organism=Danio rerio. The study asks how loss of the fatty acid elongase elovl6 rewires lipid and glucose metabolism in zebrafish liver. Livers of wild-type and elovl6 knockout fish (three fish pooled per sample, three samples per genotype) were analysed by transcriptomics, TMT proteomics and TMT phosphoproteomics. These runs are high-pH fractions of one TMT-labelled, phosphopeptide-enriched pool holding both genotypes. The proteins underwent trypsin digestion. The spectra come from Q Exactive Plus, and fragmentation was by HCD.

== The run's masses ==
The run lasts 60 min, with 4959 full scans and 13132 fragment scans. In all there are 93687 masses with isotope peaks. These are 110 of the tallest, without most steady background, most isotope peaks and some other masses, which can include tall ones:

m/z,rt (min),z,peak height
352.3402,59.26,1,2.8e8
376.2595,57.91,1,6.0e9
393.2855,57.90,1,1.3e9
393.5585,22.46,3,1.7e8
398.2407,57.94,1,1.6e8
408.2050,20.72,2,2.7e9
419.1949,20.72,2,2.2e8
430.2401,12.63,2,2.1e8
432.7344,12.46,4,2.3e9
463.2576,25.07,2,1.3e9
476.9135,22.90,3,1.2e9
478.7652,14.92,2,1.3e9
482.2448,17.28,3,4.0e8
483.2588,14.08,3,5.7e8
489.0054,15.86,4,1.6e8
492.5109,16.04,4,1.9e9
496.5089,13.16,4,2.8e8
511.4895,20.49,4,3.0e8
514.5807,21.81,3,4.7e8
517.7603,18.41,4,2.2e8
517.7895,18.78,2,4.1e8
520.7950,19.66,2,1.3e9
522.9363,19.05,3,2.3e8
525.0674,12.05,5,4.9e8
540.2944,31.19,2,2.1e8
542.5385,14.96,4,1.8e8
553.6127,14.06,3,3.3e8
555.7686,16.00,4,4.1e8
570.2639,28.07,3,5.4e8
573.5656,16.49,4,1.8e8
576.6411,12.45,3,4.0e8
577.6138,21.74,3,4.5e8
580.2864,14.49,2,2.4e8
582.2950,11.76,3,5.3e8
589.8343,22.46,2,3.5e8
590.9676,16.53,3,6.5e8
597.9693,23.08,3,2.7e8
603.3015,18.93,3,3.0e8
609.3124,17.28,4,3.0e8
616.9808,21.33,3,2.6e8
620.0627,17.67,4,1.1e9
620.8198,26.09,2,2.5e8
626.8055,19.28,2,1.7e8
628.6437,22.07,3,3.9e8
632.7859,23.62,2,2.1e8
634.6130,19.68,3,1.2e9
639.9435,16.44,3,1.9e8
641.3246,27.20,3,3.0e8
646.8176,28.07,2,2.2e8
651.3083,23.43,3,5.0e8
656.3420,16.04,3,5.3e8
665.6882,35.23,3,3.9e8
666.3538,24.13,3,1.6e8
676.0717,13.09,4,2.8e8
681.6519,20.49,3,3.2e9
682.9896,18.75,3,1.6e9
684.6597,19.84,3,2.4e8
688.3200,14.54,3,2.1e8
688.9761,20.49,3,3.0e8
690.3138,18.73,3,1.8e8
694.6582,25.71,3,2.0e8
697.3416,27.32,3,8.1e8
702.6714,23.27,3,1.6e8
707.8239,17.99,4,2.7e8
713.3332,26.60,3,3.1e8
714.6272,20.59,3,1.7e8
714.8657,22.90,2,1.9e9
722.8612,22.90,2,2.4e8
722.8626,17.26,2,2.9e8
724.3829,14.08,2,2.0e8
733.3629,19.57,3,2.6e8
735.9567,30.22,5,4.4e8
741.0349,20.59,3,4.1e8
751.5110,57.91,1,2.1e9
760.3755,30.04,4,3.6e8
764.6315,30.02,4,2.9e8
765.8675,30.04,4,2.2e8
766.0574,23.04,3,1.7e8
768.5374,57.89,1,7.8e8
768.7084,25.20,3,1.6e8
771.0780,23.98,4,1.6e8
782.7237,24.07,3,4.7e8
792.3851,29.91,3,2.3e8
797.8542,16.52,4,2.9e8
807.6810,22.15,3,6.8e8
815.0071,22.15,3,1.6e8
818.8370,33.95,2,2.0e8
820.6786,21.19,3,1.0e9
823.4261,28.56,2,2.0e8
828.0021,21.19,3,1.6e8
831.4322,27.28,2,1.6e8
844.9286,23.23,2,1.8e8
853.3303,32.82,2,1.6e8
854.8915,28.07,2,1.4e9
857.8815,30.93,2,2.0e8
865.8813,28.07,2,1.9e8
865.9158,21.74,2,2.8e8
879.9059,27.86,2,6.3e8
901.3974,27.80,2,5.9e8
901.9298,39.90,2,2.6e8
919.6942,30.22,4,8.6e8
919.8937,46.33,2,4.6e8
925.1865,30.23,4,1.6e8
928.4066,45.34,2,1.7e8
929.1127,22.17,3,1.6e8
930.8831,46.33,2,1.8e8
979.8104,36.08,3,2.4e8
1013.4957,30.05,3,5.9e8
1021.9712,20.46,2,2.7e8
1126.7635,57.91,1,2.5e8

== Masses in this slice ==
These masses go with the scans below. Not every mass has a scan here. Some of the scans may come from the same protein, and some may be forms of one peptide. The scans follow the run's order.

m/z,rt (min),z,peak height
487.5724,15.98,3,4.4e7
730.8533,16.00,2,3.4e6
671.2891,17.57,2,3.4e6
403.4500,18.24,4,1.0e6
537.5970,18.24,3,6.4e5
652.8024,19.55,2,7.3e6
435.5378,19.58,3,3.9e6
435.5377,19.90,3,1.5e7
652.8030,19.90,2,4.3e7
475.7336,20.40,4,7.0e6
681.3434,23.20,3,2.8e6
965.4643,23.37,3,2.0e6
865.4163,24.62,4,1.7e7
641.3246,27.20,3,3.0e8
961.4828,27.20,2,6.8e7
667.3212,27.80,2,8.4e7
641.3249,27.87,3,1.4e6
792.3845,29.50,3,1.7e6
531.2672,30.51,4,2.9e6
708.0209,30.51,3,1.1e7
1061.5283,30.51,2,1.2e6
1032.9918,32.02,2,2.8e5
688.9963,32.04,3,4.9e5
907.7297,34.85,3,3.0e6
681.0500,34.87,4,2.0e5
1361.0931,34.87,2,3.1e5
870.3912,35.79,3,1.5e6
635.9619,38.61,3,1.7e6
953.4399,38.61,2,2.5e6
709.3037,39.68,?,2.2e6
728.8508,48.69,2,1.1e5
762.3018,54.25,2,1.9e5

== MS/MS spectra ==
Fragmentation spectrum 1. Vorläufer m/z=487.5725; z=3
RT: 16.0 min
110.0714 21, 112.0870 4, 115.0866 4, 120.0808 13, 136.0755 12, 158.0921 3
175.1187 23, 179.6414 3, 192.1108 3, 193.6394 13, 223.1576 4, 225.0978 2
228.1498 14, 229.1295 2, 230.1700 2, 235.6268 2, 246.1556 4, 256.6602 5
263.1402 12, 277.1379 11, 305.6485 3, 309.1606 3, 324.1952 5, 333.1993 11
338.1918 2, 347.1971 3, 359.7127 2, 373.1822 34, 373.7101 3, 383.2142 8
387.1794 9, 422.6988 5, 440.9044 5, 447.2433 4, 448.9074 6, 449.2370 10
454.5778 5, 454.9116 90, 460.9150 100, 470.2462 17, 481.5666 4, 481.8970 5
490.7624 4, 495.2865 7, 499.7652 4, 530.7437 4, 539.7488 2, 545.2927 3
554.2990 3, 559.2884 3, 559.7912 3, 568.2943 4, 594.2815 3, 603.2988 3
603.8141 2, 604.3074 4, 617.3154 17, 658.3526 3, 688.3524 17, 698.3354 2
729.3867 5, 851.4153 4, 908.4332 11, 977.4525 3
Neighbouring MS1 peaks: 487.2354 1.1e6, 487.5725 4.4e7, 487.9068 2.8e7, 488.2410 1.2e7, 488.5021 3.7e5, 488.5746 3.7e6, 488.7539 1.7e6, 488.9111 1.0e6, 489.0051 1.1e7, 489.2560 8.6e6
What it could be: {"(tmt)-RS(ph)GYAFSHAR": "99%"}
Matched peaks: {"110.07": "Imm-H", "112.09": "Imm-R-NH3", "120.08": "Imm-F", "136.08": "Imm-Y", "158.09": "y(1)-NH3", "175.12": "y(1)", "192.11": "y(3)++", "193.64": "b(1)++", "225.10": "int. SH", "228.15": "b(2)-H3PO4++", "229.13": "y(2)-NH3", "230.17": "intact tag", "235.63": "y(4)++", "246.16": "y(2)", "256.66": "b(3)-H3PO4++", "277.14": "b(2)++", "305.65": "b(3)++", "309.16": "y(5)++", "338.19": "b(4)-H3PO4++", "373.71": "b(5)-H3PO4++", "383.21": "y(3)", "387.18": "b(4)++", "422.70": "b(5)++", "447.24": "b(6)-H3PO4++", "454.91": "parent-H3PO4+++", "470.25": "y(4)", "481.57": "parent-H2O+++", "481.90": "parent-NH3+++", "490.76": "b(7)-H3PO4++", "530.74": "b(7)-H2O++", "539.75": "b(7)++", "559.29": "b(8)-H3PO4++", "559.79": "b(8)-H3PO4++ 13C", "617.32": "y(5)", "688.35": "y(6)", "851.42": "y(7)", "908.43": "y(8)", "977.45": "y(9)-H3PO4"}

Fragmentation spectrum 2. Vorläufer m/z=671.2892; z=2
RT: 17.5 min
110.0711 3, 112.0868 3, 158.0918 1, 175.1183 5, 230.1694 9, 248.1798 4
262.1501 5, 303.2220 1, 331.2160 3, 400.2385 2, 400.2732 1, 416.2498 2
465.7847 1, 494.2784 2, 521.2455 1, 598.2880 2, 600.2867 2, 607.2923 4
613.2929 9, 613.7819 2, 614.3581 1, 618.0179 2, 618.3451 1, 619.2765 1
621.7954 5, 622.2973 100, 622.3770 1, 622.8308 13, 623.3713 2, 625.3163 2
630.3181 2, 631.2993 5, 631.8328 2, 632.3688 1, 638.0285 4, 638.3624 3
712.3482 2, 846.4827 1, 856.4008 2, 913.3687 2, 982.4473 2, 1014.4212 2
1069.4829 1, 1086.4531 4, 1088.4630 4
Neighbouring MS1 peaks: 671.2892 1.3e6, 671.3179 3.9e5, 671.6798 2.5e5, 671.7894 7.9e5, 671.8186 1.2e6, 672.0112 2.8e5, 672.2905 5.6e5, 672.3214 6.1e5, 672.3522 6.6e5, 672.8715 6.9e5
What it could be: {"(tmt)-TYMSSGGS(ph)SR": "90%", "(tmt)-TYMSS(ph)GGSSR": "5%"}
Same sequence; the site is what is uncertain.
Matched peaks for the first candidate: {"112.09": "Imm-R-NH3", "158.09": "y(1)-NH3", "175.12": "y(1)", "230.17": "intact tag", "262.15": "y(2)", "303.22": "a(1)", "331.22": "b(1)", "494.28": "b(2)", "619.28": "y(7)-H3PO4", "622.30": "parent-H3PO4++", "625.32": "b(3)", "712.35": "b(4)", "856.40": "b(6)", "913.37": "y(9)-H3PO4", "982.45": "b(8)-H3PO4", "1069.48": "b(9)-H3PO4"}

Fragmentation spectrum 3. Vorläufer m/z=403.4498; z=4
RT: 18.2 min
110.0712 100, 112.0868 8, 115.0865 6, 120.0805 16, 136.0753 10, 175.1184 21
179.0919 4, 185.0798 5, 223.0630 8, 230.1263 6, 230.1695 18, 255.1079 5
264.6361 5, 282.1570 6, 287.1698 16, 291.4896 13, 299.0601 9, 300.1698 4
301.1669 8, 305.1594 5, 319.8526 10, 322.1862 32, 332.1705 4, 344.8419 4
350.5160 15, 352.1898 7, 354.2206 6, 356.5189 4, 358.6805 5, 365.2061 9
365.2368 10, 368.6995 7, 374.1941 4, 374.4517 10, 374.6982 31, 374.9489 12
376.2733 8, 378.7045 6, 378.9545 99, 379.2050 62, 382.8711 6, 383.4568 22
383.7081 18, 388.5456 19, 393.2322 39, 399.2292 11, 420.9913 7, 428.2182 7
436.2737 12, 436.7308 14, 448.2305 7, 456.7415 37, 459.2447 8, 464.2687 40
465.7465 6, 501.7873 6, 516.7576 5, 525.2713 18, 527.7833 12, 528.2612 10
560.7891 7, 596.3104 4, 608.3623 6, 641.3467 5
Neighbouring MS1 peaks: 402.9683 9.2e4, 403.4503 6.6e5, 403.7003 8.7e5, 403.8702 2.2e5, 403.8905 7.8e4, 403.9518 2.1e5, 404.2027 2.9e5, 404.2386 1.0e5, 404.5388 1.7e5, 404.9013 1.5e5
What it could be: {"(tmt)-YAHDRLS(ph)HFR": "99%"}
Matched peaks: {"110.07": "Imm-H", "112.09": "Imm-R-NH3", "120.08": "Imm-F", "136.08": "Imm-Y", "175.12": "y(1)", "230.13": "y(3)++", "230.17": "intact tag", "264.64": "y(4)-H3PO4++", "291.49": "b(5)+++", "301.17": "b(3)++", "305.16": "y(2)-NH3", "322.19": "y(2)", "358.68": "b(4)++", "365.24": "a(1)", "378.95": "parent-H3PO4++++", "379.21": "parent-H3PO4++++ 13C", "393.23": "b(1)", "399.23": "y(6)-H3PO4++", "428.22": "b(5)-NH3++", "436.27": "a(2)", "436.73": "b(5)++", "456.74": "y(7)-H3PO4++", "459.24": "y(3)", "464.27": "b(2)", "525.27": "y(8)-H3PO4++", "527.78": "b(7)-H3PO4++", "528.26": "y(4)-H3PO4", "560.79": "y(9)-H3PO4++", "596.31": "b(8)-H3PO4++", "641.35": "y(5)-H3PO4"}

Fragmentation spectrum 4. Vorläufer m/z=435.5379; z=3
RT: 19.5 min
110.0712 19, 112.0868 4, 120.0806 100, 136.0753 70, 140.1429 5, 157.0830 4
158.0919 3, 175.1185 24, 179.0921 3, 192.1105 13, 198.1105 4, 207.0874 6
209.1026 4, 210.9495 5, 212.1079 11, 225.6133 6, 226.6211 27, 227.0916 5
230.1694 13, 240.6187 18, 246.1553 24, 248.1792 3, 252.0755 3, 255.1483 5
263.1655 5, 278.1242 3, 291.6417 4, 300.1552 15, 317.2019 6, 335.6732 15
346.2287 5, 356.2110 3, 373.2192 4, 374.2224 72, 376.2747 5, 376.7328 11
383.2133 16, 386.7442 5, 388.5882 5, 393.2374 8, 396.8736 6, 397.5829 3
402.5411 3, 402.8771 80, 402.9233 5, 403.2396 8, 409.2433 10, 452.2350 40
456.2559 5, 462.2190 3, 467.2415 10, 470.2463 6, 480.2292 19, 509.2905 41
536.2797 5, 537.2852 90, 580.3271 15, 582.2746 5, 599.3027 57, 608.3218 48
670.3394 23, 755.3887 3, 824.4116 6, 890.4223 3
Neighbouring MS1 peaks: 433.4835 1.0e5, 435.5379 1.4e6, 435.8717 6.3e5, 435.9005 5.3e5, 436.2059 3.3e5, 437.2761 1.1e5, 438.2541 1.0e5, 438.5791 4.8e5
Relative to scan 1, this peptide measures about 156.10 Da lighter. Shared peaks include scan 1's y(1), y(2), y(3) and y(3)++.
What it could be: {"(tmt)-SGYAFS(ph)HAR": "99%"}
Matched peaks: {"110.07": "Imm-H", "112.09": "Imm-R-NH3", "120.08": "Imm-F", "136.08": "Imm-Y", "158.09": "y(1)-NH3", "175.12": "y(1)", "192.11": "y(3)++", "209.10": "int. HA", "226.62": "y(4)-H3PO4++", "230.17": "intact tag", "246.16": "y(2)", "300.16": "y(5)-H3PO4++", "317.20": "b(1)", "335.67": "y(6)-H3PO4++", "346.23": "a(2)", "356.21": "b(2)-H2O", "374.22": "b(2)", "383.21": "y(3)", "402.88": "parent-H3PO4+++", "452.24": "y(4)-H3PO4", "509.29": "a(3)", "537.29": "b(3)", "580.33": "a(4)", "599.30": "y(5)-H3PO4", "608.32": "b(4)", "670.34": "y(6)-H3PO4", "755.39": "b(5)", "824.41": "b(6)-H3PO4", "890.42": "y(8)-H3PO4"}

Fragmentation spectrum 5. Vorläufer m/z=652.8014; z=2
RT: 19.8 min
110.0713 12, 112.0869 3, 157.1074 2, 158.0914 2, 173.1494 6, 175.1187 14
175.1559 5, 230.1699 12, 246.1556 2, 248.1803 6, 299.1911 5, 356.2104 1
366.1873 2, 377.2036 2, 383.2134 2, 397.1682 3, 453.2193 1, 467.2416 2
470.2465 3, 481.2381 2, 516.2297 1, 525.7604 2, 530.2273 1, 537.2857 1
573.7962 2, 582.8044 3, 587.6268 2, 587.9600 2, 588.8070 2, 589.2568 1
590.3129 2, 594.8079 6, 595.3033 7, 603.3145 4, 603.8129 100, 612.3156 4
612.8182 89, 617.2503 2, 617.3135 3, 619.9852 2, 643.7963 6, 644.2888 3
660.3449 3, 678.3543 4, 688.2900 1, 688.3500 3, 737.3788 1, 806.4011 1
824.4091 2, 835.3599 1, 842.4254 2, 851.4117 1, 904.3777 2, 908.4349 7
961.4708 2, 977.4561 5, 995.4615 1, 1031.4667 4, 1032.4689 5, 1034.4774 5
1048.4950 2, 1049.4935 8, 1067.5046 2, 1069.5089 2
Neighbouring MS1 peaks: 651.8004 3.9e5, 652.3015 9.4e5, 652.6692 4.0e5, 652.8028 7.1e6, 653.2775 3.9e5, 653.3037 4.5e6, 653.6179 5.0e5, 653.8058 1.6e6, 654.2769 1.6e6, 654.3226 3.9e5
The same neutral mass as scan 4, in a different charge state and at about the same time. A modification may sit on another residue here, which would move the fragments between the two sites. Recurring here: scan 4's y(1), y(2) and y(3).
What it could be: {"(tmt)-S(ph)GYAFSHAR": "99%"}
Matched peaks: {"110.07": "Imm-H", "112.09": "Imm-R-NH3", "157.11": "y(1)-H2O", "158.09": "y(1)-NH3", "175.12": "y(1)", "230.17": "intact tag", "246.16": "y(2)", "356.21": "b(2)-H3PO4", "366.19": "y(3)-NH3", "383.21": "y(3)", "397.17": "b(1)", "453.22": "y(4)-NH3", "470.25": "y(4)", "481.24": "b(7)-H3PO4++", "530.23": "b(7)++", "589.26": "a(3)", "590.31": "b(4)-H3PO4", "603.81": "parent-H3PO4++", "617.25": "b(3)", "617.31": "y(5)", "643.80": "parent-H2O++", "644.29": "parent-NH3++", "688.29": "b(4)", "688.35": "y(6)", "737.38": "b(5)-H3PO4", "824.41": "b(6)-H3PO4", "835.36": "b(5)", "851.41": "y(7)", "904.38": "b(6)-H2O", "908.43": "y(8)", "961.47": "b(7)-H3PO4"}

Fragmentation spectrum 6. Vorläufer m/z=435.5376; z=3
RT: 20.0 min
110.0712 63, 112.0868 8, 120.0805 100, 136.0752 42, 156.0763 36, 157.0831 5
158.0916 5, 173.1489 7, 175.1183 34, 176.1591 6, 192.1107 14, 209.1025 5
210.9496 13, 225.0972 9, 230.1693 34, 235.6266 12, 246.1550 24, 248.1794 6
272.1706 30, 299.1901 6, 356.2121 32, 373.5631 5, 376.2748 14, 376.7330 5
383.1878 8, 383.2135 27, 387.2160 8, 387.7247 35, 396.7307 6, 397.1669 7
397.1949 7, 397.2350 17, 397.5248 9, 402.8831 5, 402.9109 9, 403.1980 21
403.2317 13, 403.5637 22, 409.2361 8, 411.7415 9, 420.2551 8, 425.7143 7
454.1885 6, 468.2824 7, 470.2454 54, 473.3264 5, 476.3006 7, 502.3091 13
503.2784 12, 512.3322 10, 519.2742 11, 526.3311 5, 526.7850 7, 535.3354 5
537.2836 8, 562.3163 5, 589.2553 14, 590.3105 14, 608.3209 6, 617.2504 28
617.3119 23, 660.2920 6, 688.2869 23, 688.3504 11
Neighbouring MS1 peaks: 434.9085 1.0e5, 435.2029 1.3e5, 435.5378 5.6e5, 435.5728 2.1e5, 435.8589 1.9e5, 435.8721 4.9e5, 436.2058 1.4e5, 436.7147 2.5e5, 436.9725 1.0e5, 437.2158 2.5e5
The same precursor as scan 4. A modification may sit on another residue here, which would move the fragments between the two sites. Shared peaks include scan 4's y(1), y(2), y(3) and y(3)++.
What it could be: {"(tmt)-S(ph)GYAFSHAR": "99%"}
Matched peaks: {"110.07": "Imm-H", "112.09": "Imm-R-NH3", "120.08": "Imm-F", "136.08": "Imm-Y", "158.09": "y(1)-NH3", "175.12": "y(1)", "192.11": "y(3)++", "209.10": "int. HA", "225.10": "int. SH", "230.17": "intact tag", "235.63": "y(4)++", "246.16": "y(2)", "356.21": "b(2)-H3PO4", "383.21": "y(3)", "397.17": "b(1)", "454.19": "b(2)", "470.25": "y(4)", "519.27": "b(3)-H3PO4", "589.26": "a(3)", "590.31": "b(4)-H3PO4", "617.25": "b(3)", "617.31": "y(5)", "660.29": "a(4)", "688.29": "b(4)", "688.35": "y(6)"}

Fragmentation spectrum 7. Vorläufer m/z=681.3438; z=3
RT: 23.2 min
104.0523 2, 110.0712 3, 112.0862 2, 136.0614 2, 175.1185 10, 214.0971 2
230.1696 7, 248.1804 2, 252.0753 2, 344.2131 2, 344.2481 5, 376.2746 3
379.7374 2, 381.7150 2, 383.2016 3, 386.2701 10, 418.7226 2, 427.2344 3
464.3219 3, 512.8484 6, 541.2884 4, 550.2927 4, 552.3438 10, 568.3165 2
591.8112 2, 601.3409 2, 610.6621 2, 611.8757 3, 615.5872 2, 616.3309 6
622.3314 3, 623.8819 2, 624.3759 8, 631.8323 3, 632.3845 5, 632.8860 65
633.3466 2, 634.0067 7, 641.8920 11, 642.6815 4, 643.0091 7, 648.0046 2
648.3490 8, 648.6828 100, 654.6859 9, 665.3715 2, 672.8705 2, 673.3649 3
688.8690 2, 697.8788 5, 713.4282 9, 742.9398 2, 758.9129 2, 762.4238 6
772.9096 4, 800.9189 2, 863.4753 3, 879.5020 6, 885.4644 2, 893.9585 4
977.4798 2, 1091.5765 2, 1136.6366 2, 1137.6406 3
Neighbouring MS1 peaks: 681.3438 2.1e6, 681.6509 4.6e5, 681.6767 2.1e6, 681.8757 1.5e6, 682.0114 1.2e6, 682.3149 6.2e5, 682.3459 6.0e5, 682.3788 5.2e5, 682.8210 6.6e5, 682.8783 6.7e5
What it could be: {"(tmt)-NHS(ph)FRVETPPPAPQR": "99%"}
Matched peaks: {"110.07": "Imm-H", "112.09": "Imm-R-NH3", "175.12": "y(1)", "230.17": "intact tag", "344.21": "b(1)", "381.72": "y(7)++", "383.20": "y(3)-NH3", "427.23": "b(5)-H3PO4++", "541.29": "b(7)-H3PO4++", "550.29": "b(3)-H3PO4", "568.32": "y(5)", "591.81": "b(8)-H3PO4++", "648.35": "y(6)-NH3", "648.68": "parent-H3PO4+++", "665.37": "y(6)", "688.87": "b(10)-H3PO4++", "697.88": "y(12)++", "762.42": "y(7)", "772.91": "b(12)-H3PO4++", "800.92": "y(14)-H3PO4++", "863.48": "y(8)", "885.46": "b(14)-H3PO4++", "1091.58": "y(10)"}

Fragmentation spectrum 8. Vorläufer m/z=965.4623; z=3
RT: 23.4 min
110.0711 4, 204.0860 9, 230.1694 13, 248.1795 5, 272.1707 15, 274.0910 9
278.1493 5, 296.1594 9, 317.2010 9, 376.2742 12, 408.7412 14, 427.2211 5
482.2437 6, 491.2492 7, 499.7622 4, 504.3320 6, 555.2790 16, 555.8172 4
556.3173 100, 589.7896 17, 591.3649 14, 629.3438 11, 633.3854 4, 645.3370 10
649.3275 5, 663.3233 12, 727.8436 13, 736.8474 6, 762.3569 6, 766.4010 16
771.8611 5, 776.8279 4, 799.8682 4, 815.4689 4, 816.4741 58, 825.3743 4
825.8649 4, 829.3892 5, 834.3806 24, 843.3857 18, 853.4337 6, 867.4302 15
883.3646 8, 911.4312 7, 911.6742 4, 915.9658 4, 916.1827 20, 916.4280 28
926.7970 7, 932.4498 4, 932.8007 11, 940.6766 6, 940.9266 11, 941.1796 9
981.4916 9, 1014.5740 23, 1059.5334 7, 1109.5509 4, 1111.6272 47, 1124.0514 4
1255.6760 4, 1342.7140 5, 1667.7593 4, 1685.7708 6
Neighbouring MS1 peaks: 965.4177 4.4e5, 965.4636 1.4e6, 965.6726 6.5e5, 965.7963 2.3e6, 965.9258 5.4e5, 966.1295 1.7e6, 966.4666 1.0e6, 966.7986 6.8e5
What it could be: {"(tmt)-SPSQHSQQS(ph)FESGSPPTPQSQK(tmt)": "99%"}
Matched peaks: {"110.07": "Imm-H", "230.17": "intact tag", "278.15": "int. PPT-H2O", "296.16": "int. PPT", "317.20": "b(1)", "376.27": "y(1)", "408.74": "y(5)++", "427.22": "b(6)++", "482.24": "b(7)-H2O++", "491.25": "b(7)++", "504.33": "y(2)", "555.28": "b(8)++", "556.32": "y(8)++", "589.79": "b(9)-H3PO4++", "591.36": "y(3)", "629.34": "b(4)", "663.32": "b(10)-H3PO4++", "727.84": "b(11)-H3PO4++", "766.40": "b(5)", "776.83": "b(11)++", "799.87": "b(13)-H3PO4++", "816.47": "y(5)", "843.39": "b(14)-H3PO4++", "853.43": "b(6)", "883.36": "b(14)-H2O++", "932.80": "parent-H3PO4+++", "981.49": "b(7)", "1014.57": "y(7)", "1109.55": "b(8)", "1111.63": "y(8)", "1255.68": "y(10)", "1342.71": "y(11)", "1685.77": "b(14)-H3PO4"}

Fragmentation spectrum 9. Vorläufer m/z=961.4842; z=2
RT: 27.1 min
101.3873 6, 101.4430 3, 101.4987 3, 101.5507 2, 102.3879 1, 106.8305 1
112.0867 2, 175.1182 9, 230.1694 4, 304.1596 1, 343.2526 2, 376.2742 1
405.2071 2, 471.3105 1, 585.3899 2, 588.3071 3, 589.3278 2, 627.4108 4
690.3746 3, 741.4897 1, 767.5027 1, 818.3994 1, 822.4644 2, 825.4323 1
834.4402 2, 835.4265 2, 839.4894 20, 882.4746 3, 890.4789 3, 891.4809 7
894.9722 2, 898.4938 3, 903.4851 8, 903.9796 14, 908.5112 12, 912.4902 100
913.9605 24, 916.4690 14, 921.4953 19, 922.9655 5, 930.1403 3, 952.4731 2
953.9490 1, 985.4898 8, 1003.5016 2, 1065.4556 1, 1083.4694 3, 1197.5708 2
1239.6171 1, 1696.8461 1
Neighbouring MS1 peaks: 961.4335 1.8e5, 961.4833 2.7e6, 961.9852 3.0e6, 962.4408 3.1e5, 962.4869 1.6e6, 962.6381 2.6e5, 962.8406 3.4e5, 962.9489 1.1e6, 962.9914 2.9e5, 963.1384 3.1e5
What it could be: {"(tmt)-LQRPDS(ph)PETAITER": "99%"}
Matched peaks: {"112.09": "Imm-R-NH3", "175.12": "y(1)", "230.17": "intact tag", "304.16": "y(2)", "343.25": "b(1)", "405.21": "y(3)", "471.31": "b(2)", "589.33": "y(5)", "627.41": "b(3)", "690.37": "y(6)", "822.46": "b(5)-NH3", "825.43": "b(13)-H3PO4++", "839.49": "b(5)", "908.51": "b(6)-H3PO4", "912.49": "parent-H3PO4++", "916.47": "y(8)", "952.47": "parent-H2O++", "985.49": "y(9)-H3PO4", "1065.46": "y(9)-H2O", "1083.47": "y(9)", "1197.57": "y(11)-H3PO4"}

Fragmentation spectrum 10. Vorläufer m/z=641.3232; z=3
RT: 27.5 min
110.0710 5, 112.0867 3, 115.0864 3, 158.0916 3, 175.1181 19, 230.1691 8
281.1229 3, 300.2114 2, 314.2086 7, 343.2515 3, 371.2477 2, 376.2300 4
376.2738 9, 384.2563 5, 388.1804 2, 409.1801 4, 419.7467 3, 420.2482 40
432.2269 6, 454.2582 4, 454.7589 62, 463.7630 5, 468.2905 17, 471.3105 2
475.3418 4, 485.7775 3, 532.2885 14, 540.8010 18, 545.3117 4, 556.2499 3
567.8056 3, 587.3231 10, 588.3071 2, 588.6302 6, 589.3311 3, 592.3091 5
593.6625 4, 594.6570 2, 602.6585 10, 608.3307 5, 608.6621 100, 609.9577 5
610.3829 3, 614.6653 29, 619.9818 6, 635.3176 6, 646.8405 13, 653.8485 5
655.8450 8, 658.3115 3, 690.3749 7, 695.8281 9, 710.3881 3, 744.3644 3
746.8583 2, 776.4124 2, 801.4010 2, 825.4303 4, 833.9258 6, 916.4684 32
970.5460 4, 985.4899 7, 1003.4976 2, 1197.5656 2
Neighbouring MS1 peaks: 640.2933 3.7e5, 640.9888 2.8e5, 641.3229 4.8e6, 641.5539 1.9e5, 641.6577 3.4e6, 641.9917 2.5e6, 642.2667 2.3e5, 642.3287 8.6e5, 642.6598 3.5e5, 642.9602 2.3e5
Same neutral mass as scan 9, in a different charge state and at about the same time. Shared peaks include scan 9's b(1), b(2), y(1), y(5), y(6) and y(8).
What it could be: {"(tmt)-LQRPDS(ph)PETAITER": "99%"}
Matched peaks: {"112.09": "Imm-R-NH3", "158.09": "y(1)-NH3", "175.12": "y(1)", "230.17": "intact tag", "314.21": "b(3)++", "343.25": "b(1)", "388.18": "y(3)-NH3", "420.25": "b(5)++", "454.76": "b(6)-H3PO4++", "471.31": "b(2)", "567.81": "b(8)-H3PO4++", "589.33": "y(5)", "608.66": "parent-H3PO4+++", "610.38": "b(3)-NH3", "635.32": "parent-H2O+++", "653.85": "b(10)-H3PO4++", "658.31": "b(9)-H2O++", "690.37": "y(6)", "710.39": "b(11)-H3PO4++", "801.40": "y(7)-H2O", "825.43": "b(13)-H3PO4++", "916.47": "y(8)", "985.49": "y(9)-H3PO4", "1197.57": "y(11)-H3PO4"}

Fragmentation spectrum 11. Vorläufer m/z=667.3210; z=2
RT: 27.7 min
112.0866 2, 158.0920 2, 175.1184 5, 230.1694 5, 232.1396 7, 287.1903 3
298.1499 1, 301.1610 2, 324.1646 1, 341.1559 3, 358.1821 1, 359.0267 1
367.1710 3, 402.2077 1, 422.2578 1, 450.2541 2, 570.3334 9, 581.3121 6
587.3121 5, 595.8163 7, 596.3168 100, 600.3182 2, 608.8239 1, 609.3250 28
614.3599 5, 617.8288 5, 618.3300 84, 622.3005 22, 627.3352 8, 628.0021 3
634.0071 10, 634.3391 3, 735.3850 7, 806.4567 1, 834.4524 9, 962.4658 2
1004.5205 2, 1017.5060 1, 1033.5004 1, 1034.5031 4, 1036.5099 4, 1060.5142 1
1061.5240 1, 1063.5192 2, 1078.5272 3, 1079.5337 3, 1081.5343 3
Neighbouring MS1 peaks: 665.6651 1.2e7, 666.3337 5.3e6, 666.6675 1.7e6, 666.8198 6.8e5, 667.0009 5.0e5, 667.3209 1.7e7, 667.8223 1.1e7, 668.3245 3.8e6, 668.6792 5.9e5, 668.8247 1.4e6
What it could be: {"(tmt)-GYGDLVTS(ph)GR": "90%", "(tmt)-GYGDLVT(ph)SGR": "5%"}
Same sequence; the site is what is uncertain.
Matched peaks for the first candidate: {"112.09": "Imm-R-NH3", "158.09": "y(1)-NH3", "175.12": "y(1)", "230.17": "intact tag", "232.14": "y(2)", "287.19": "b(1)", "301.16": "y(3)-H3PO4", "402.21": "y(4)-H3PO4", "422.26": "a(2)", "450.25": "b(2)", "614.36": "y(6)-H3PO4", "618.33": "parent-H3PO4++", "622.30": "b(4)", "735.39": "b(5)", "806.46": "a(6)", "834.45": "b(6)", "1004.52": "b(8)-H3PO4"}

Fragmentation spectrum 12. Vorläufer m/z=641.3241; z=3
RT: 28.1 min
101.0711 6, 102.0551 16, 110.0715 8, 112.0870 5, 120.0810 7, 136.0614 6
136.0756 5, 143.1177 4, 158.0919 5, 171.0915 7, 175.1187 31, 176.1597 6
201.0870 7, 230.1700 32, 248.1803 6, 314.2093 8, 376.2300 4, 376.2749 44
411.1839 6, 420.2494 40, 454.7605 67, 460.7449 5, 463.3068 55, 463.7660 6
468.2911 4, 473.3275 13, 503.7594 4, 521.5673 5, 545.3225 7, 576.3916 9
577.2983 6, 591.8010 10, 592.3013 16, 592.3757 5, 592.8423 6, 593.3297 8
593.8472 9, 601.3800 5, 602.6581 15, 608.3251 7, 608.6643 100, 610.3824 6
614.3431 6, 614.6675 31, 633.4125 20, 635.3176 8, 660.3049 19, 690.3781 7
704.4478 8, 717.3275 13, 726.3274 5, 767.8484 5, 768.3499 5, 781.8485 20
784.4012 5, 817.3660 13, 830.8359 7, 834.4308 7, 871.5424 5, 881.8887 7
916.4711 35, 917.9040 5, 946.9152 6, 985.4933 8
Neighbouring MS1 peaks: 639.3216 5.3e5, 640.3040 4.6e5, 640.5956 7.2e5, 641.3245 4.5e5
Same precursor as scan 10. The peaks in common include that scan's b(3)++, b(5)++, y(1), y(6) and y(8).
What it could be: {"(tmt)-LQRPDS(ph)PETAITER": "90%"}
Matched peaks: {"101.07": "Imm-Q", "102.06": "Imm-E", "112.09": "Imm-R-NH3", "158.09": "y(1)-NH3", "175.12": "y(1)", "230.17": "intact tag", "314.21": "b(3)++", "420.25": "b(5)++", "454.76": "b(6)-H3PO4++", "608.66": "parent-H3PO4+++", "610.38": "b(3)-NH3", "635.32": "parent-H2O+++", "690.38": "y(6)", "717.33": "y(12)-H2O++", "726.33": "y(12)++", "781.85": "y(13)-NH3++", "916.47": "y(8)", "985.49": "y(9)-H3PO4"}

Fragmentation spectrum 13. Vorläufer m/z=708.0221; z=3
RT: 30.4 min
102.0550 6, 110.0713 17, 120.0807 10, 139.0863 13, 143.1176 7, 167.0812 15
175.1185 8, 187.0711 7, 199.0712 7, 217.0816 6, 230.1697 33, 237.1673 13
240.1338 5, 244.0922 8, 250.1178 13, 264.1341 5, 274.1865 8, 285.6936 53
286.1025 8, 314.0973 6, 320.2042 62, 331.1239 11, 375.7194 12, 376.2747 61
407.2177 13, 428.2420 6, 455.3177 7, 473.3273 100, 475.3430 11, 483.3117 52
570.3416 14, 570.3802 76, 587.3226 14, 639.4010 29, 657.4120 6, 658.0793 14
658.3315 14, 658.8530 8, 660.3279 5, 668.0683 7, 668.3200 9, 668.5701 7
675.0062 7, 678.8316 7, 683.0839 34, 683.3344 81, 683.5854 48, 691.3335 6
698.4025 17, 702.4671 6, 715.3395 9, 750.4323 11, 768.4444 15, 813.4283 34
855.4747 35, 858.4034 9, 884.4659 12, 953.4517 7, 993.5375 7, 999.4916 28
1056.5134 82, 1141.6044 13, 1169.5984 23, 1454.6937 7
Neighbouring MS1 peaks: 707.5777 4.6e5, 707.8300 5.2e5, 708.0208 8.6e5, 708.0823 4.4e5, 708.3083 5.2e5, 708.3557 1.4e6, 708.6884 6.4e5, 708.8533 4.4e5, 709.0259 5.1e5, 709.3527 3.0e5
What it could be: {"(tmt)-GPVSQDADGISES(ph)PPK(tmt)": "90%", "(tmt)-GPVSQDADGIS(ph)ESPPK(tmt)": "10%"}
Same sequence; the site is what is uncertain.
Matched peaks for the first candidate: {"102.06": "Imm-E", "187.07": "int. DA", "199.07": "int. SE-H2O", "217.08": "int. SE", "230.17": "intact tag", "237.17": "y(2)++", "244.09": "int. QD", "285.69": "y(3)++", "320.20": "y(4)-H3PO4++", "331.12": "int. SQD", "376.27": "y(1)", "428.24": "y(6)-H3PO4++", "455.32": "a(3)", "473.33": "y(2)", "483.31": "b(3)", "570.34": "b(4)", "570.38": "y(3)", "639.40": "y(4)-H3PO4", "698.40": "b(5)", "768.44": "y(5)-H3PO4", "813.43": "b(6)", "855.47": "y(6)-H3PO4", "884.47": "b(7)", "953.45": "y(6)", "999.49": "b(8)", "1056.51": "b(9)", "1141.60": "a(10)", "1169.60": "b(10)", "1454.69": "b(13)-H3PO4"}

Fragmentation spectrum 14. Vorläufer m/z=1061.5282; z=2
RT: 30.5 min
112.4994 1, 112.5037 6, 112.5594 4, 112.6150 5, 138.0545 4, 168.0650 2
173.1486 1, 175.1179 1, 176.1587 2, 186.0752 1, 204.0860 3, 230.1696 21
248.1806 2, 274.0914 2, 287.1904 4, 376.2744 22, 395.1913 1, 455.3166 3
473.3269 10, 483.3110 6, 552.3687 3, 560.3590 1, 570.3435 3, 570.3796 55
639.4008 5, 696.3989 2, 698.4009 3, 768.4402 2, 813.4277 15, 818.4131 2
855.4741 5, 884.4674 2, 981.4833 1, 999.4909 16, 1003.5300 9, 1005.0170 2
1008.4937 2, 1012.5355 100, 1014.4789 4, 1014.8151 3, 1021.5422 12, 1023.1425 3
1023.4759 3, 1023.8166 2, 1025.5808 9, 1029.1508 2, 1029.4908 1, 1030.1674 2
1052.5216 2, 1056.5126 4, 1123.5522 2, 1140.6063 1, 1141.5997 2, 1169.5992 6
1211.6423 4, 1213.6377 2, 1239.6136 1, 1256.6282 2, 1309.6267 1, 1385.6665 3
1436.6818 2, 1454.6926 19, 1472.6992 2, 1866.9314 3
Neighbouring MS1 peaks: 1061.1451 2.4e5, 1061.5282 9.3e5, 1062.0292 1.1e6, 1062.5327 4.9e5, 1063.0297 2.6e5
The same neutral mass as scan 13, in a different charge state and at about the same time. Recurring here: that scan's b(6), b(7), b(8), b(9), b(10), y(1), y(2) and y(3).
What it could be: {"(tmt)-GPVSQDADGISES(ph)PPK(tmt)": "99%"}
Matched peaks: {"230.17": "intact tag", "287.19": "b(1)", "376.27": "y(1)", "455.32": "a(3)", "473.33": "y(2)", "483.31": "b(3)", "552.37": "y(3)-H2O", "570.34": "b(4)", "570.38": "y(3)", "639.40": "y(4)-H3PO4", "698.40": "b(5)", "768.44": "y(5)-H3PO4", "813.43": "b(6)", "855.47": "y(6)-H3PO4", "884.47": "b(7)", "981.48": "b(8)-H2O", "999.49": "b(8)", "1012.54": "parent-H3PO4++", "1025.58": "y(8)-H3PO4", "1052.52": "parent-H2O++", "1056.51": "b(9)", "1123.55": "y(8)", "1140.61": "y(9)-H3PO4", "1141.60": "a(10)", "1169.60": "b(10)", "1211.64": "y(10)-H3PO4", "1256.63": "b(11)", "1309.63": "y(10)", "1385.67": "b(12)", "1454.69": "b(13)-H3PO4"}

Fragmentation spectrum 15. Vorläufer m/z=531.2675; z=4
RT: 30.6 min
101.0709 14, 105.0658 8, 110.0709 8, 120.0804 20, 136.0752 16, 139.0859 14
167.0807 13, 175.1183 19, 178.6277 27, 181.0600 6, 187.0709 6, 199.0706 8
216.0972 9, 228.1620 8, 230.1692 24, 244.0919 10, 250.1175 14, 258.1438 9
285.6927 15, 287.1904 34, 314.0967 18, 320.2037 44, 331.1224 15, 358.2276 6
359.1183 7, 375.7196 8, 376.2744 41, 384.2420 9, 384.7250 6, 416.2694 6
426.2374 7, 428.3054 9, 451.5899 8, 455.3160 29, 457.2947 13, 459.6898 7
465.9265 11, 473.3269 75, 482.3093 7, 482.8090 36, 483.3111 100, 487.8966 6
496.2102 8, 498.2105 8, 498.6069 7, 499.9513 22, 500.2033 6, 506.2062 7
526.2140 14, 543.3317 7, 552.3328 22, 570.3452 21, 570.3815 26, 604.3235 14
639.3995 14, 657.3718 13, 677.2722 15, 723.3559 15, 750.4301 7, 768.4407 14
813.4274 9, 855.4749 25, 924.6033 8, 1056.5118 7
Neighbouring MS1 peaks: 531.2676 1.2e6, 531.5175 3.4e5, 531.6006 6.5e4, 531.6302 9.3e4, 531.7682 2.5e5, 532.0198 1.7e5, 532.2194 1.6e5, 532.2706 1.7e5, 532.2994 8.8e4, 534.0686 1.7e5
The same neutral mass as scan 14, in a different charge state and at about the same time. The peaks in common include scan 14's b(1), b(3), b(4), b(6), b(9), y(1), y(2) and y(3).
What it could be: {"(tmt)-GPVSQDADGISES(ph)PPK(tmt)": "99%"}
Matched peaks: {"101.07": "Imm-Q", "187.07": "int. DA", "216.10": "int. SQ", "230.17": "intact tag", "244.09": "int. QD", "258.14": "int. GIS", "285.69": "y(3)++", "287.19": "b(1)", "320.20": "y(4)-H3PO4++", "331.12": "int. SQD", "359.12": "int. DADG", "376.27": "y(1)", "384.24": "b(2)", "384.73": "y(5)-H3PO4++", "455.32": "a(3)", "473.33": "y(2)", "483.31": "b(3)", "552.33": "b(4)-H2O", "570.35": "b(4)", "570.38": "y(3)", "639.40": "y(4)-H3PO4", "768.44": "y(5)-H3PO4", "813.43": "b(6)", "855.47": "y(6)-H3PO4", "1056.51": "b(9)"}

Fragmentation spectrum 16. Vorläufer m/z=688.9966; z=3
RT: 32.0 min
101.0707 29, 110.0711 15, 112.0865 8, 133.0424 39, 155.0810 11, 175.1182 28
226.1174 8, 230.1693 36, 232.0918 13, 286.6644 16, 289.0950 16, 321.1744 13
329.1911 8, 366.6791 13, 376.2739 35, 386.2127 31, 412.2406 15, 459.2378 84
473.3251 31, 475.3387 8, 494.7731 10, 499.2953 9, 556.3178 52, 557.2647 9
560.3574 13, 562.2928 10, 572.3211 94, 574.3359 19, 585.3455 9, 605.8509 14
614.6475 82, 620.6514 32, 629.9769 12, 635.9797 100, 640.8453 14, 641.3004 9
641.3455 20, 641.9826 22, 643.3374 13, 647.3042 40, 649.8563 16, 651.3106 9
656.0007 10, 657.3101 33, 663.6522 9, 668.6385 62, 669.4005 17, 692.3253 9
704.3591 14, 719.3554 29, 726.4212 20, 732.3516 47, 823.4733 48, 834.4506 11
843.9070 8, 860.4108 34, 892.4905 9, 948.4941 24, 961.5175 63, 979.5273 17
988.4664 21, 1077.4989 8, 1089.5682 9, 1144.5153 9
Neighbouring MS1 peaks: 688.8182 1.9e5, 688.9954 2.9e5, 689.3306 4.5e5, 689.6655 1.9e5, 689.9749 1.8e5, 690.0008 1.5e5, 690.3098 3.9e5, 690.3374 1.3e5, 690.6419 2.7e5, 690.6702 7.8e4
What it could be: {"(tmt)-GGDIC(cam)QQSS(ph)PGLGIGGPR": "90%", "(tmt)-GGDIC(cam)QQS(ph)SPGLGIGGPR": "10%"}
Same sequence; the site is what is uncertain.
Matched peaks for the first candidate: {"101.07": "Imm-Q", "112.09": "Imm-R-NH3", "133.04": "Imm-C(cam)", "175.12": "y(1)", "230.17": "intact tag", "329.19": "y(3)", "386.21": "y(4)", "412.24": "y(9)++", "459.24": "b(3)", "499.30": "y(5)", "556.32": "y(6)", "572.32": "b(4)", "669.40": "y(7)", "704.36": "a(5)", "726.42": "y(8)", "732.35": "b(5)", "823.47": "y(9)", "860.41": "b(6)", "892.49": "y(10)-H3PO4", "979.53": "y(11)-H3PO4", "988.47": "b(7)", "1077.50": "y(11)", "1144.52": "b(9)-H3PO4"}

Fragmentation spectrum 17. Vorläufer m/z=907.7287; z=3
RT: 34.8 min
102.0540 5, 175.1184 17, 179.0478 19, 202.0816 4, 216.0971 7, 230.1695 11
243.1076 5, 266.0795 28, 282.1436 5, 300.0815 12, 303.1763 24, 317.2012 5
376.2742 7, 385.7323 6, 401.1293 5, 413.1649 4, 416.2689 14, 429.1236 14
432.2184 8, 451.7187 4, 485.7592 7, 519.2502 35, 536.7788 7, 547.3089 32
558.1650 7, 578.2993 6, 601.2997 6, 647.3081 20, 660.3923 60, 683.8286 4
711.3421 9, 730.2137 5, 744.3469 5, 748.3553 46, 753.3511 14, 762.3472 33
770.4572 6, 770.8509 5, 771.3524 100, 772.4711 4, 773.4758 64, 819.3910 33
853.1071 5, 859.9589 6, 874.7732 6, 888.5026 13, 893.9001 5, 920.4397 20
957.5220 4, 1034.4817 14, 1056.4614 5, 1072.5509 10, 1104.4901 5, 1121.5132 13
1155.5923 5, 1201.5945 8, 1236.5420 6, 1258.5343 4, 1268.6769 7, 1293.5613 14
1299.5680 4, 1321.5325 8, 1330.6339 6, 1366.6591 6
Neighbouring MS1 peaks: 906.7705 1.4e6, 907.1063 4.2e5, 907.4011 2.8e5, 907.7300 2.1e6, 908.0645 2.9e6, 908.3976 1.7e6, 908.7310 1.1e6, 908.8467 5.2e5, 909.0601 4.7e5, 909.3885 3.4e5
What it could be: {"(tmt)-SVMLIDS(ph)DEEGDSNTATQSEQR": "99%"}
Matched peaks: {"102.05": "Imm-E", "175.12": "y(1)", "202.08": "int. SN", "216.10": "int. NT", "230.17": "intact tag", "303.18": "y(2)", "317.20": "b(1)", "416.27": "b(2)", "432.22": "y(3)", "451.72": "y(8)-H2O++", "519.25": "y(4)", "547.31": "b(3)", "647.31": "y(5)", "660.39": "b(4)", "748.36": "y(6)", "773.48": "b(5)", "819.39": "y(7)", "888.50": "b(6)", "920.44": "y(8)", "957.52": "b(7)-H3PO4", "1034.48": "y(9)", "1072.55": "b(8)-H3PO4", "1104.49": "y(10)-NH3", "1121.51": "y(10)", "1201.59": "b(9)-H3PO4", "1236.54": "y(11)", "1293.56": "y(12)", "1299.57": "b(9)", "1330.63": "b(10)-H3PO4"}

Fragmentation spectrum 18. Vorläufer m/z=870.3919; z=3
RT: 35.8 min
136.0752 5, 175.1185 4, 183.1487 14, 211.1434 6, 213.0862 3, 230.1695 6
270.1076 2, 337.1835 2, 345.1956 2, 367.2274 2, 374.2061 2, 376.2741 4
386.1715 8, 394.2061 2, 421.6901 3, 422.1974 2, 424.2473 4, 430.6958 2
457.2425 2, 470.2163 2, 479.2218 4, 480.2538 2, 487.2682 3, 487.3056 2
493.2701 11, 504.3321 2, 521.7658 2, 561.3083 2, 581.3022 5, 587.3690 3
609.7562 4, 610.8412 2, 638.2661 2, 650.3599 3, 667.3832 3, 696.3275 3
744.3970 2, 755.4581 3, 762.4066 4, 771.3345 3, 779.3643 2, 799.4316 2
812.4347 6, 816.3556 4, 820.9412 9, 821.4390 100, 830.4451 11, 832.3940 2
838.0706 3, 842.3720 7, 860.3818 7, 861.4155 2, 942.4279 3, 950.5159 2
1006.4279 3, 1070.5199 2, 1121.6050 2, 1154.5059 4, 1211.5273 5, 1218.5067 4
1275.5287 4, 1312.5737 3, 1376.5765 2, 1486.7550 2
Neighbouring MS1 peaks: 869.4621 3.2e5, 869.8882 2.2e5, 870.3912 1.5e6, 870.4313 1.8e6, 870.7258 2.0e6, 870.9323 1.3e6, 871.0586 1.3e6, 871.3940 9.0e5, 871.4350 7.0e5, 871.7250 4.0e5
What it could be: {"(tmt)-HGS(ph)PTAPIYTGPDYM(ox)DTSAFR": "98%"}
Matched peaks: {"136.08": "Imm-Y", "175.12": "y(1)", "230.17": "intact tag", "270.11": "int. GPD", "367.23": "b(1)", "374.21": "int. PIY", "386.17": "b(5)-H2O++", "421.69": "b(6)-H2O++", "424.25": "b(2)", "430.70": "b(6)++", "470.22": "b(7)-H2O++", "479.22": "b(7)++", "480.25": "y(4)", "493.27": "b(3)-H3PO4", "581.30": "y(5)", "609.76": "y(10)++", "638.27": "y(11)++", "696.33": "y(6)", "762.41": "b(6)-H3PO4", "771.33": "b(5)-H2O", "779.36": "y(7)-CH4SO", "832.39": "a(6)", "842.37": "b(6)-H2O", "860.38": "b(6)", "942.43": "y(8)-CH4SO", "1006.43": "y(8)", "1070.52": "b(8)", "1154.51": "y(10)-CH4SO", "1211.53": "y(11)-CH4SO", "1218.51": "y(10)", "1275.53": "y(11)", "1312.57": "y(12)-CH4SO", "1376.58": "y(12)"}

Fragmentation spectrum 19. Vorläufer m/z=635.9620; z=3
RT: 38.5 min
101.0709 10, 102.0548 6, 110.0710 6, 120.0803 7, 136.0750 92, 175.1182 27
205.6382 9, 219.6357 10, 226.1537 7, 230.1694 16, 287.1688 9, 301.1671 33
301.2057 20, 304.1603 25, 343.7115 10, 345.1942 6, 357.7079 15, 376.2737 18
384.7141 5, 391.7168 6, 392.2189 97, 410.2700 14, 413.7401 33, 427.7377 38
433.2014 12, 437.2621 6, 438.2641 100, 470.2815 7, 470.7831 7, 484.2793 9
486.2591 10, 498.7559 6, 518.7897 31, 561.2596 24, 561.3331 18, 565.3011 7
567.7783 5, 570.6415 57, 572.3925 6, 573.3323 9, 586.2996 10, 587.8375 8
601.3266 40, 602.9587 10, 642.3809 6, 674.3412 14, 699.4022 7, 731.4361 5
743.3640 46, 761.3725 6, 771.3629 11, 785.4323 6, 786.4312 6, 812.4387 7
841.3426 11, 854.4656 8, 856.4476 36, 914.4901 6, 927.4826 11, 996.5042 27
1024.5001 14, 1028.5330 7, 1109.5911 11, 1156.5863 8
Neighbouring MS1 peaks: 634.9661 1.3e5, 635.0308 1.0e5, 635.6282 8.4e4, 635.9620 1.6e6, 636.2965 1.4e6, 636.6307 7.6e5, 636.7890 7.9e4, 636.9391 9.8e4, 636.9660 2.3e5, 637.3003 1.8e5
What it could be: {"(tmt)-AHYLS(ph)AIS(ph)LQEER": "99%"}
Matched peaks: {"101.07": "Imm-Q", "102.05": "Imm-E", "110.07": "Imm-H", "136.08": "Imm-Y", "175.12": "y(1)", "219.64": "b(2)++", "230.17": "intact tag", "301.17": "b(3)++", "301.21": "b(1)", "304.16": "y(2)", "357.71": "b(4)++", "392.22": "b(5)-H3PO4++", "410.27": "a(2)", "427.74": "b(6)-H3PO4++", "433.20": "y(3)", "438.26": "b(2)", "484.28": "b(7)-H3PO4++", "561.26": "y(4)", "567.78": "b(8)-H3PO4++", "573.33": "a(3)", "601.33": "b(3)", "674.34": "y(5)", "743.36": "y(6)-H3PO4", "841.34": "y(6)", "854.47": "b(6)-H3PO4", "856.45": "y(7)-H3PO4", "927.48": "y(8)-H3PO4"}

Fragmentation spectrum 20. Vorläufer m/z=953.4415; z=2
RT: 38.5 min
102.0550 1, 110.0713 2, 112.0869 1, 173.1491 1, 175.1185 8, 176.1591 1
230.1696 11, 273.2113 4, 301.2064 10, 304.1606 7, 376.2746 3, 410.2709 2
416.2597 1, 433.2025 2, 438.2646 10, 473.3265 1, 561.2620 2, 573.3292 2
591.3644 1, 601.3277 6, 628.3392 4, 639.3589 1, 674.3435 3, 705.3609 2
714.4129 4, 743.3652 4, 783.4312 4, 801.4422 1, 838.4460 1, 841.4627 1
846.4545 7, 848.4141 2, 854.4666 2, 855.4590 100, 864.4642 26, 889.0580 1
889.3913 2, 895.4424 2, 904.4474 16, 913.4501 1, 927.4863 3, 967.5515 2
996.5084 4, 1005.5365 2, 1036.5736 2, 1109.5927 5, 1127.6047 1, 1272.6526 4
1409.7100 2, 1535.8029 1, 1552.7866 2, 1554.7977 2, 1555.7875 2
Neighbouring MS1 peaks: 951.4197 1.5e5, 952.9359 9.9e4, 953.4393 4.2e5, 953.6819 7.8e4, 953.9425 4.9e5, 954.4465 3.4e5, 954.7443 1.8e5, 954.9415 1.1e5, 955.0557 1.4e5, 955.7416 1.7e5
Same neutral mass as scan 19, in a different charge state and at about the same time. Shared peaks include that scan's b(1), b(2), b(3), y(1), y(2), y(3), y(4) and y(5).
What it could be: {"(tmt)-AHYLS(ph)AIS(ph)LQEER": "99%"}
Matched peaks: {"102.06": "Imm-E", "110.07": "Imm-H", "112.09": "Imm-R-NH3", "175.12": "y(1)", "230.17": "intact tag", "273.21": "a(1)", "301.21": "b(1)", "304.16": "y(2)", "410.27": "a(2)", "433.20": "y(3)", "438.26": "b(2)", "561.26": "y(4)", "573.33": "a(3)", "601.33": "b(3)", "674.34": "y(5)", "714.41": "b(4)", "743.37": "y(6)-H3PO4", "783.43": "b(5)-H3PO4", "854.47": "b(6)-H3PO4", "904.45": "parent-H3PO4++", "927.49": "y(8)-H3PO4", "967.55": "b(7)-H3PO4"}

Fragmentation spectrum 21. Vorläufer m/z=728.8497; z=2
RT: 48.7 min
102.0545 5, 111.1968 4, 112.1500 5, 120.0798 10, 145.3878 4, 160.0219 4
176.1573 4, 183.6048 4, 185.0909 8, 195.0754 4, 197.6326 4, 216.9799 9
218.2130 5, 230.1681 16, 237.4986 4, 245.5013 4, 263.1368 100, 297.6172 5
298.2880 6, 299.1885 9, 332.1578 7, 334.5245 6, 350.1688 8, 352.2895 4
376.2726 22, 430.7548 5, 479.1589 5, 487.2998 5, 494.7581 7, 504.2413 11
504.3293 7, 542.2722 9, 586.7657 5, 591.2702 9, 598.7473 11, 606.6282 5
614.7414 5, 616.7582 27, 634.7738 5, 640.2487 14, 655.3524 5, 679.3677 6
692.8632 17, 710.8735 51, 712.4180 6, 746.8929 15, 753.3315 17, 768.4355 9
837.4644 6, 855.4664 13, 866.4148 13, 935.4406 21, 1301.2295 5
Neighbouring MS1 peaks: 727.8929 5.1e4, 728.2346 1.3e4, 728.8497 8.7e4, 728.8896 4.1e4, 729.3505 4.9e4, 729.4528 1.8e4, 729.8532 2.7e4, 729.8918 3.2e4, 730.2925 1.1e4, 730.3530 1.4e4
What it could be: {"(tmt)-S(ph)QDLLSPGSPF": "99%"}
Matched peaks: {"120.08": "Imm-F", "185.09": "int. SP", "230.17": "intact tag", "263.14": "y(2)", "332.16": "y(3)-H2O", "350.17": "y(3)", "504.24": "y(5)", "542.27": "b(3)-H3PO4", "591.27": "y(6)", "640.25": "b(3)", "655.35": "b(4)-H3PO4", "753.33": "b(4)", "768.44": "b(5)-H3PO4", "855.47": "b(6)-H3PO4", "866.41": "b(5)", "935.44": "b(6)-H2O"}

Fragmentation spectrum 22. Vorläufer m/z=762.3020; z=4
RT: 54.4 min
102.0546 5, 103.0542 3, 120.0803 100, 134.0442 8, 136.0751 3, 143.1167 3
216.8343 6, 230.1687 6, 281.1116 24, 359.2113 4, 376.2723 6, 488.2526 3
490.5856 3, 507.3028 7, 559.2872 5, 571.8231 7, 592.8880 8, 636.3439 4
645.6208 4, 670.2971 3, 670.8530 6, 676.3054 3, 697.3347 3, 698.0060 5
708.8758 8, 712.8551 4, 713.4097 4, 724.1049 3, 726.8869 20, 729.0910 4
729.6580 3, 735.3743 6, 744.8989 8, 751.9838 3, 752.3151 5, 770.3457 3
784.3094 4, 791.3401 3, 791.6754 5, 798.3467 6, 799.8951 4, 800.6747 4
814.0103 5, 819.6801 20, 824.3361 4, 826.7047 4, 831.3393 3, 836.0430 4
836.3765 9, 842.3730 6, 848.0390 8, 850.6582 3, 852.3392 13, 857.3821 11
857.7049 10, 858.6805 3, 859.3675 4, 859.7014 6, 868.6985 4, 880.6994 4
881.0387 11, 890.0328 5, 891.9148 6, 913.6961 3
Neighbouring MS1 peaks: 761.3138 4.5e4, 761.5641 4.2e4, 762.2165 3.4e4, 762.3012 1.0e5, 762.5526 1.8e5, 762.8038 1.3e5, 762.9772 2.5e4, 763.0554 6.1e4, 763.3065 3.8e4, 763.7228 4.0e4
What it could be: none found

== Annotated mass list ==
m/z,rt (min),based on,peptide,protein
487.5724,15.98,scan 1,(tmt)-RS(ph)GYAFSHAR,atp8b5b
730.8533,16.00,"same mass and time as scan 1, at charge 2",(tmt)-RS(ph)GYAFSHAR,atp8b5b
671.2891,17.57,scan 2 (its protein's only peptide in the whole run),(tmt)-TYMSSGGS(ph)SR (site uncertain),krt92 (or a close relative) (rests on one peptide)
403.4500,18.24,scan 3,(tmt)-YAHDRLS(ph)HFR,plekha7b
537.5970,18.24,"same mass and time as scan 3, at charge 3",(tmt)-YAHDRLS(ph)HFR,plekha7b
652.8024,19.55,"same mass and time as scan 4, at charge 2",(tmt)-SGYAFS(ph)HAR,atp8b5b
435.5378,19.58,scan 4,(tmt)-SGYAFS(ph)HAR,atp8b5b
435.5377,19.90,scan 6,(tmt)-S(ph)GYAFSHAR,atp8b5b
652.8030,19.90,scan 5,(tmt)-S(ph)GYAFSHAR,atp8b5b
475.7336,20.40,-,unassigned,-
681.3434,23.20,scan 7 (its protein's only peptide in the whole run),(tmt)-NHS(ph)FRVETPPPAPQR,sema6a (rests on one peptide)
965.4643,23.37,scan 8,(tmt)-SPSQHSQQS(ph)FESGSPPTPQSQK(tmt),si:dkey-91m11.5
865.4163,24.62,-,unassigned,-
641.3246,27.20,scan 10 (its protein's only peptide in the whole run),(tmt)-LQRPDS(ph)PETAITER,nlrc3l (rests on one peptide)
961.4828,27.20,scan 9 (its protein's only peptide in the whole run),(tmt)-LQRPDS(ph)PETAITER,nlrc3l (rests on one peptide)
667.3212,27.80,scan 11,(tmt)-GYGDLVTS(ph)GR (site uncertain),atp8b5b
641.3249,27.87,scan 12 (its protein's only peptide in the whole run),(tmt)-LQRPDS(ph)PETAITER,nlrc3l (rests on one peptide)
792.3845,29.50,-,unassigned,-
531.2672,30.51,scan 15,(tmt)-GPVSQDADGISES(ph)PPK(tmt),si:dkey-91m11.5
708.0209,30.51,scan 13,(tmt)-GPVSQDADGISES(ph)PPK(tmt) (site uncertain),si:dkey-91m11.5
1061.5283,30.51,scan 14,(tmt)-GPVSQDADGISES(ph)PPK(tmt),si:dkey-91m11.5
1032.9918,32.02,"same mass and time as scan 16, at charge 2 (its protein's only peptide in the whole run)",(tmt)-GGDIC(cam)QQSS(ph)PGLGIGGPR (site uncertain),dyrk2 (rests on one peptide)
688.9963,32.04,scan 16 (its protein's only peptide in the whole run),(tmt)-GGDIC(cam)QQSS(ph)PGLGIGGPR (site uncertain),dyrk2 (rests on one peptide)
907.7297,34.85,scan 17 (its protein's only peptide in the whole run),(tmt)-SVMLIDS(ph)DEEGDSNTATQSEQR,anapc2 (rests on one peptide)
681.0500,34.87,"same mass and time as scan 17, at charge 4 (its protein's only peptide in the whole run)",(tmt)-SVMLIDS(ph)DEEGDSNTATQSEQR,anapc2 (rests on one peptide)
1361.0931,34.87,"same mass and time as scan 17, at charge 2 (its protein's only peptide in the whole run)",(tmt)-SVMLIDS(ph)DEEGDSNTATQSEQR,anapc2 (rests on one peptide)
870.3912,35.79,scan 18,(tmt)-HGS(ph)PTAPIYTGPDYM(ox)DTSAFR,plekha7b
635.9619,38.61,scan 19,(tmt)-AHYLS(ph)AIS(ph)LQEER,LOW QUALITY PROTEIN: hyccin 2 (A0AC58GTF4)
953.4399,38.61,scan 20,(tmt)-AHYLS(ph)AIS(ph)LQEER,LOW QUALITY PROTEIN: hyccin 2 (A0AC58GTF4)
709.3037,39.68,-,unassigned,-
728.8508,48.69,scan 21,(tmt)-S(ph)QDLLSPGSPF,LOW QUALITY PROTEIN: hyccin 2 (A0AC58GTF4)
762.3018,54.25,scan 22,unassigned,-

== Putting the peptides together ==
- Scans 1, 4, 5, 6 and 11: 3 peptides of Phospholipid-transporting ATPase (atp8b5b, A0A0G2LAJ5). These scans cover residues 1132-1151 of its 1189 residues.
- Scans 3 and 18: 2 peptides of Pleckstrin homology domain-containing family A member 7 isoform X1 (plekha7b, A0AB32TVT3). These scans cover residues 489-498 and 526-546 of its 1370 residues.
- Scans 8, 13, 14 and 15: 2 peptides of PH_BCR_vertebrate and RhoGAP_Bcr domain-containing protein isoform X1 (si:dkey-91m11.5, A0AC58G7I7). These scans cover residues 165-180 and 396-417 of its 1291 residues.
- Scans 19, 20 and 21: 2 peptides of LOW QUALITY PROTEIN: hyccin 2 (LOC100534965, A0AC58GTF4). These scans cover residues 473-485 and 492-502 of its 525 residues.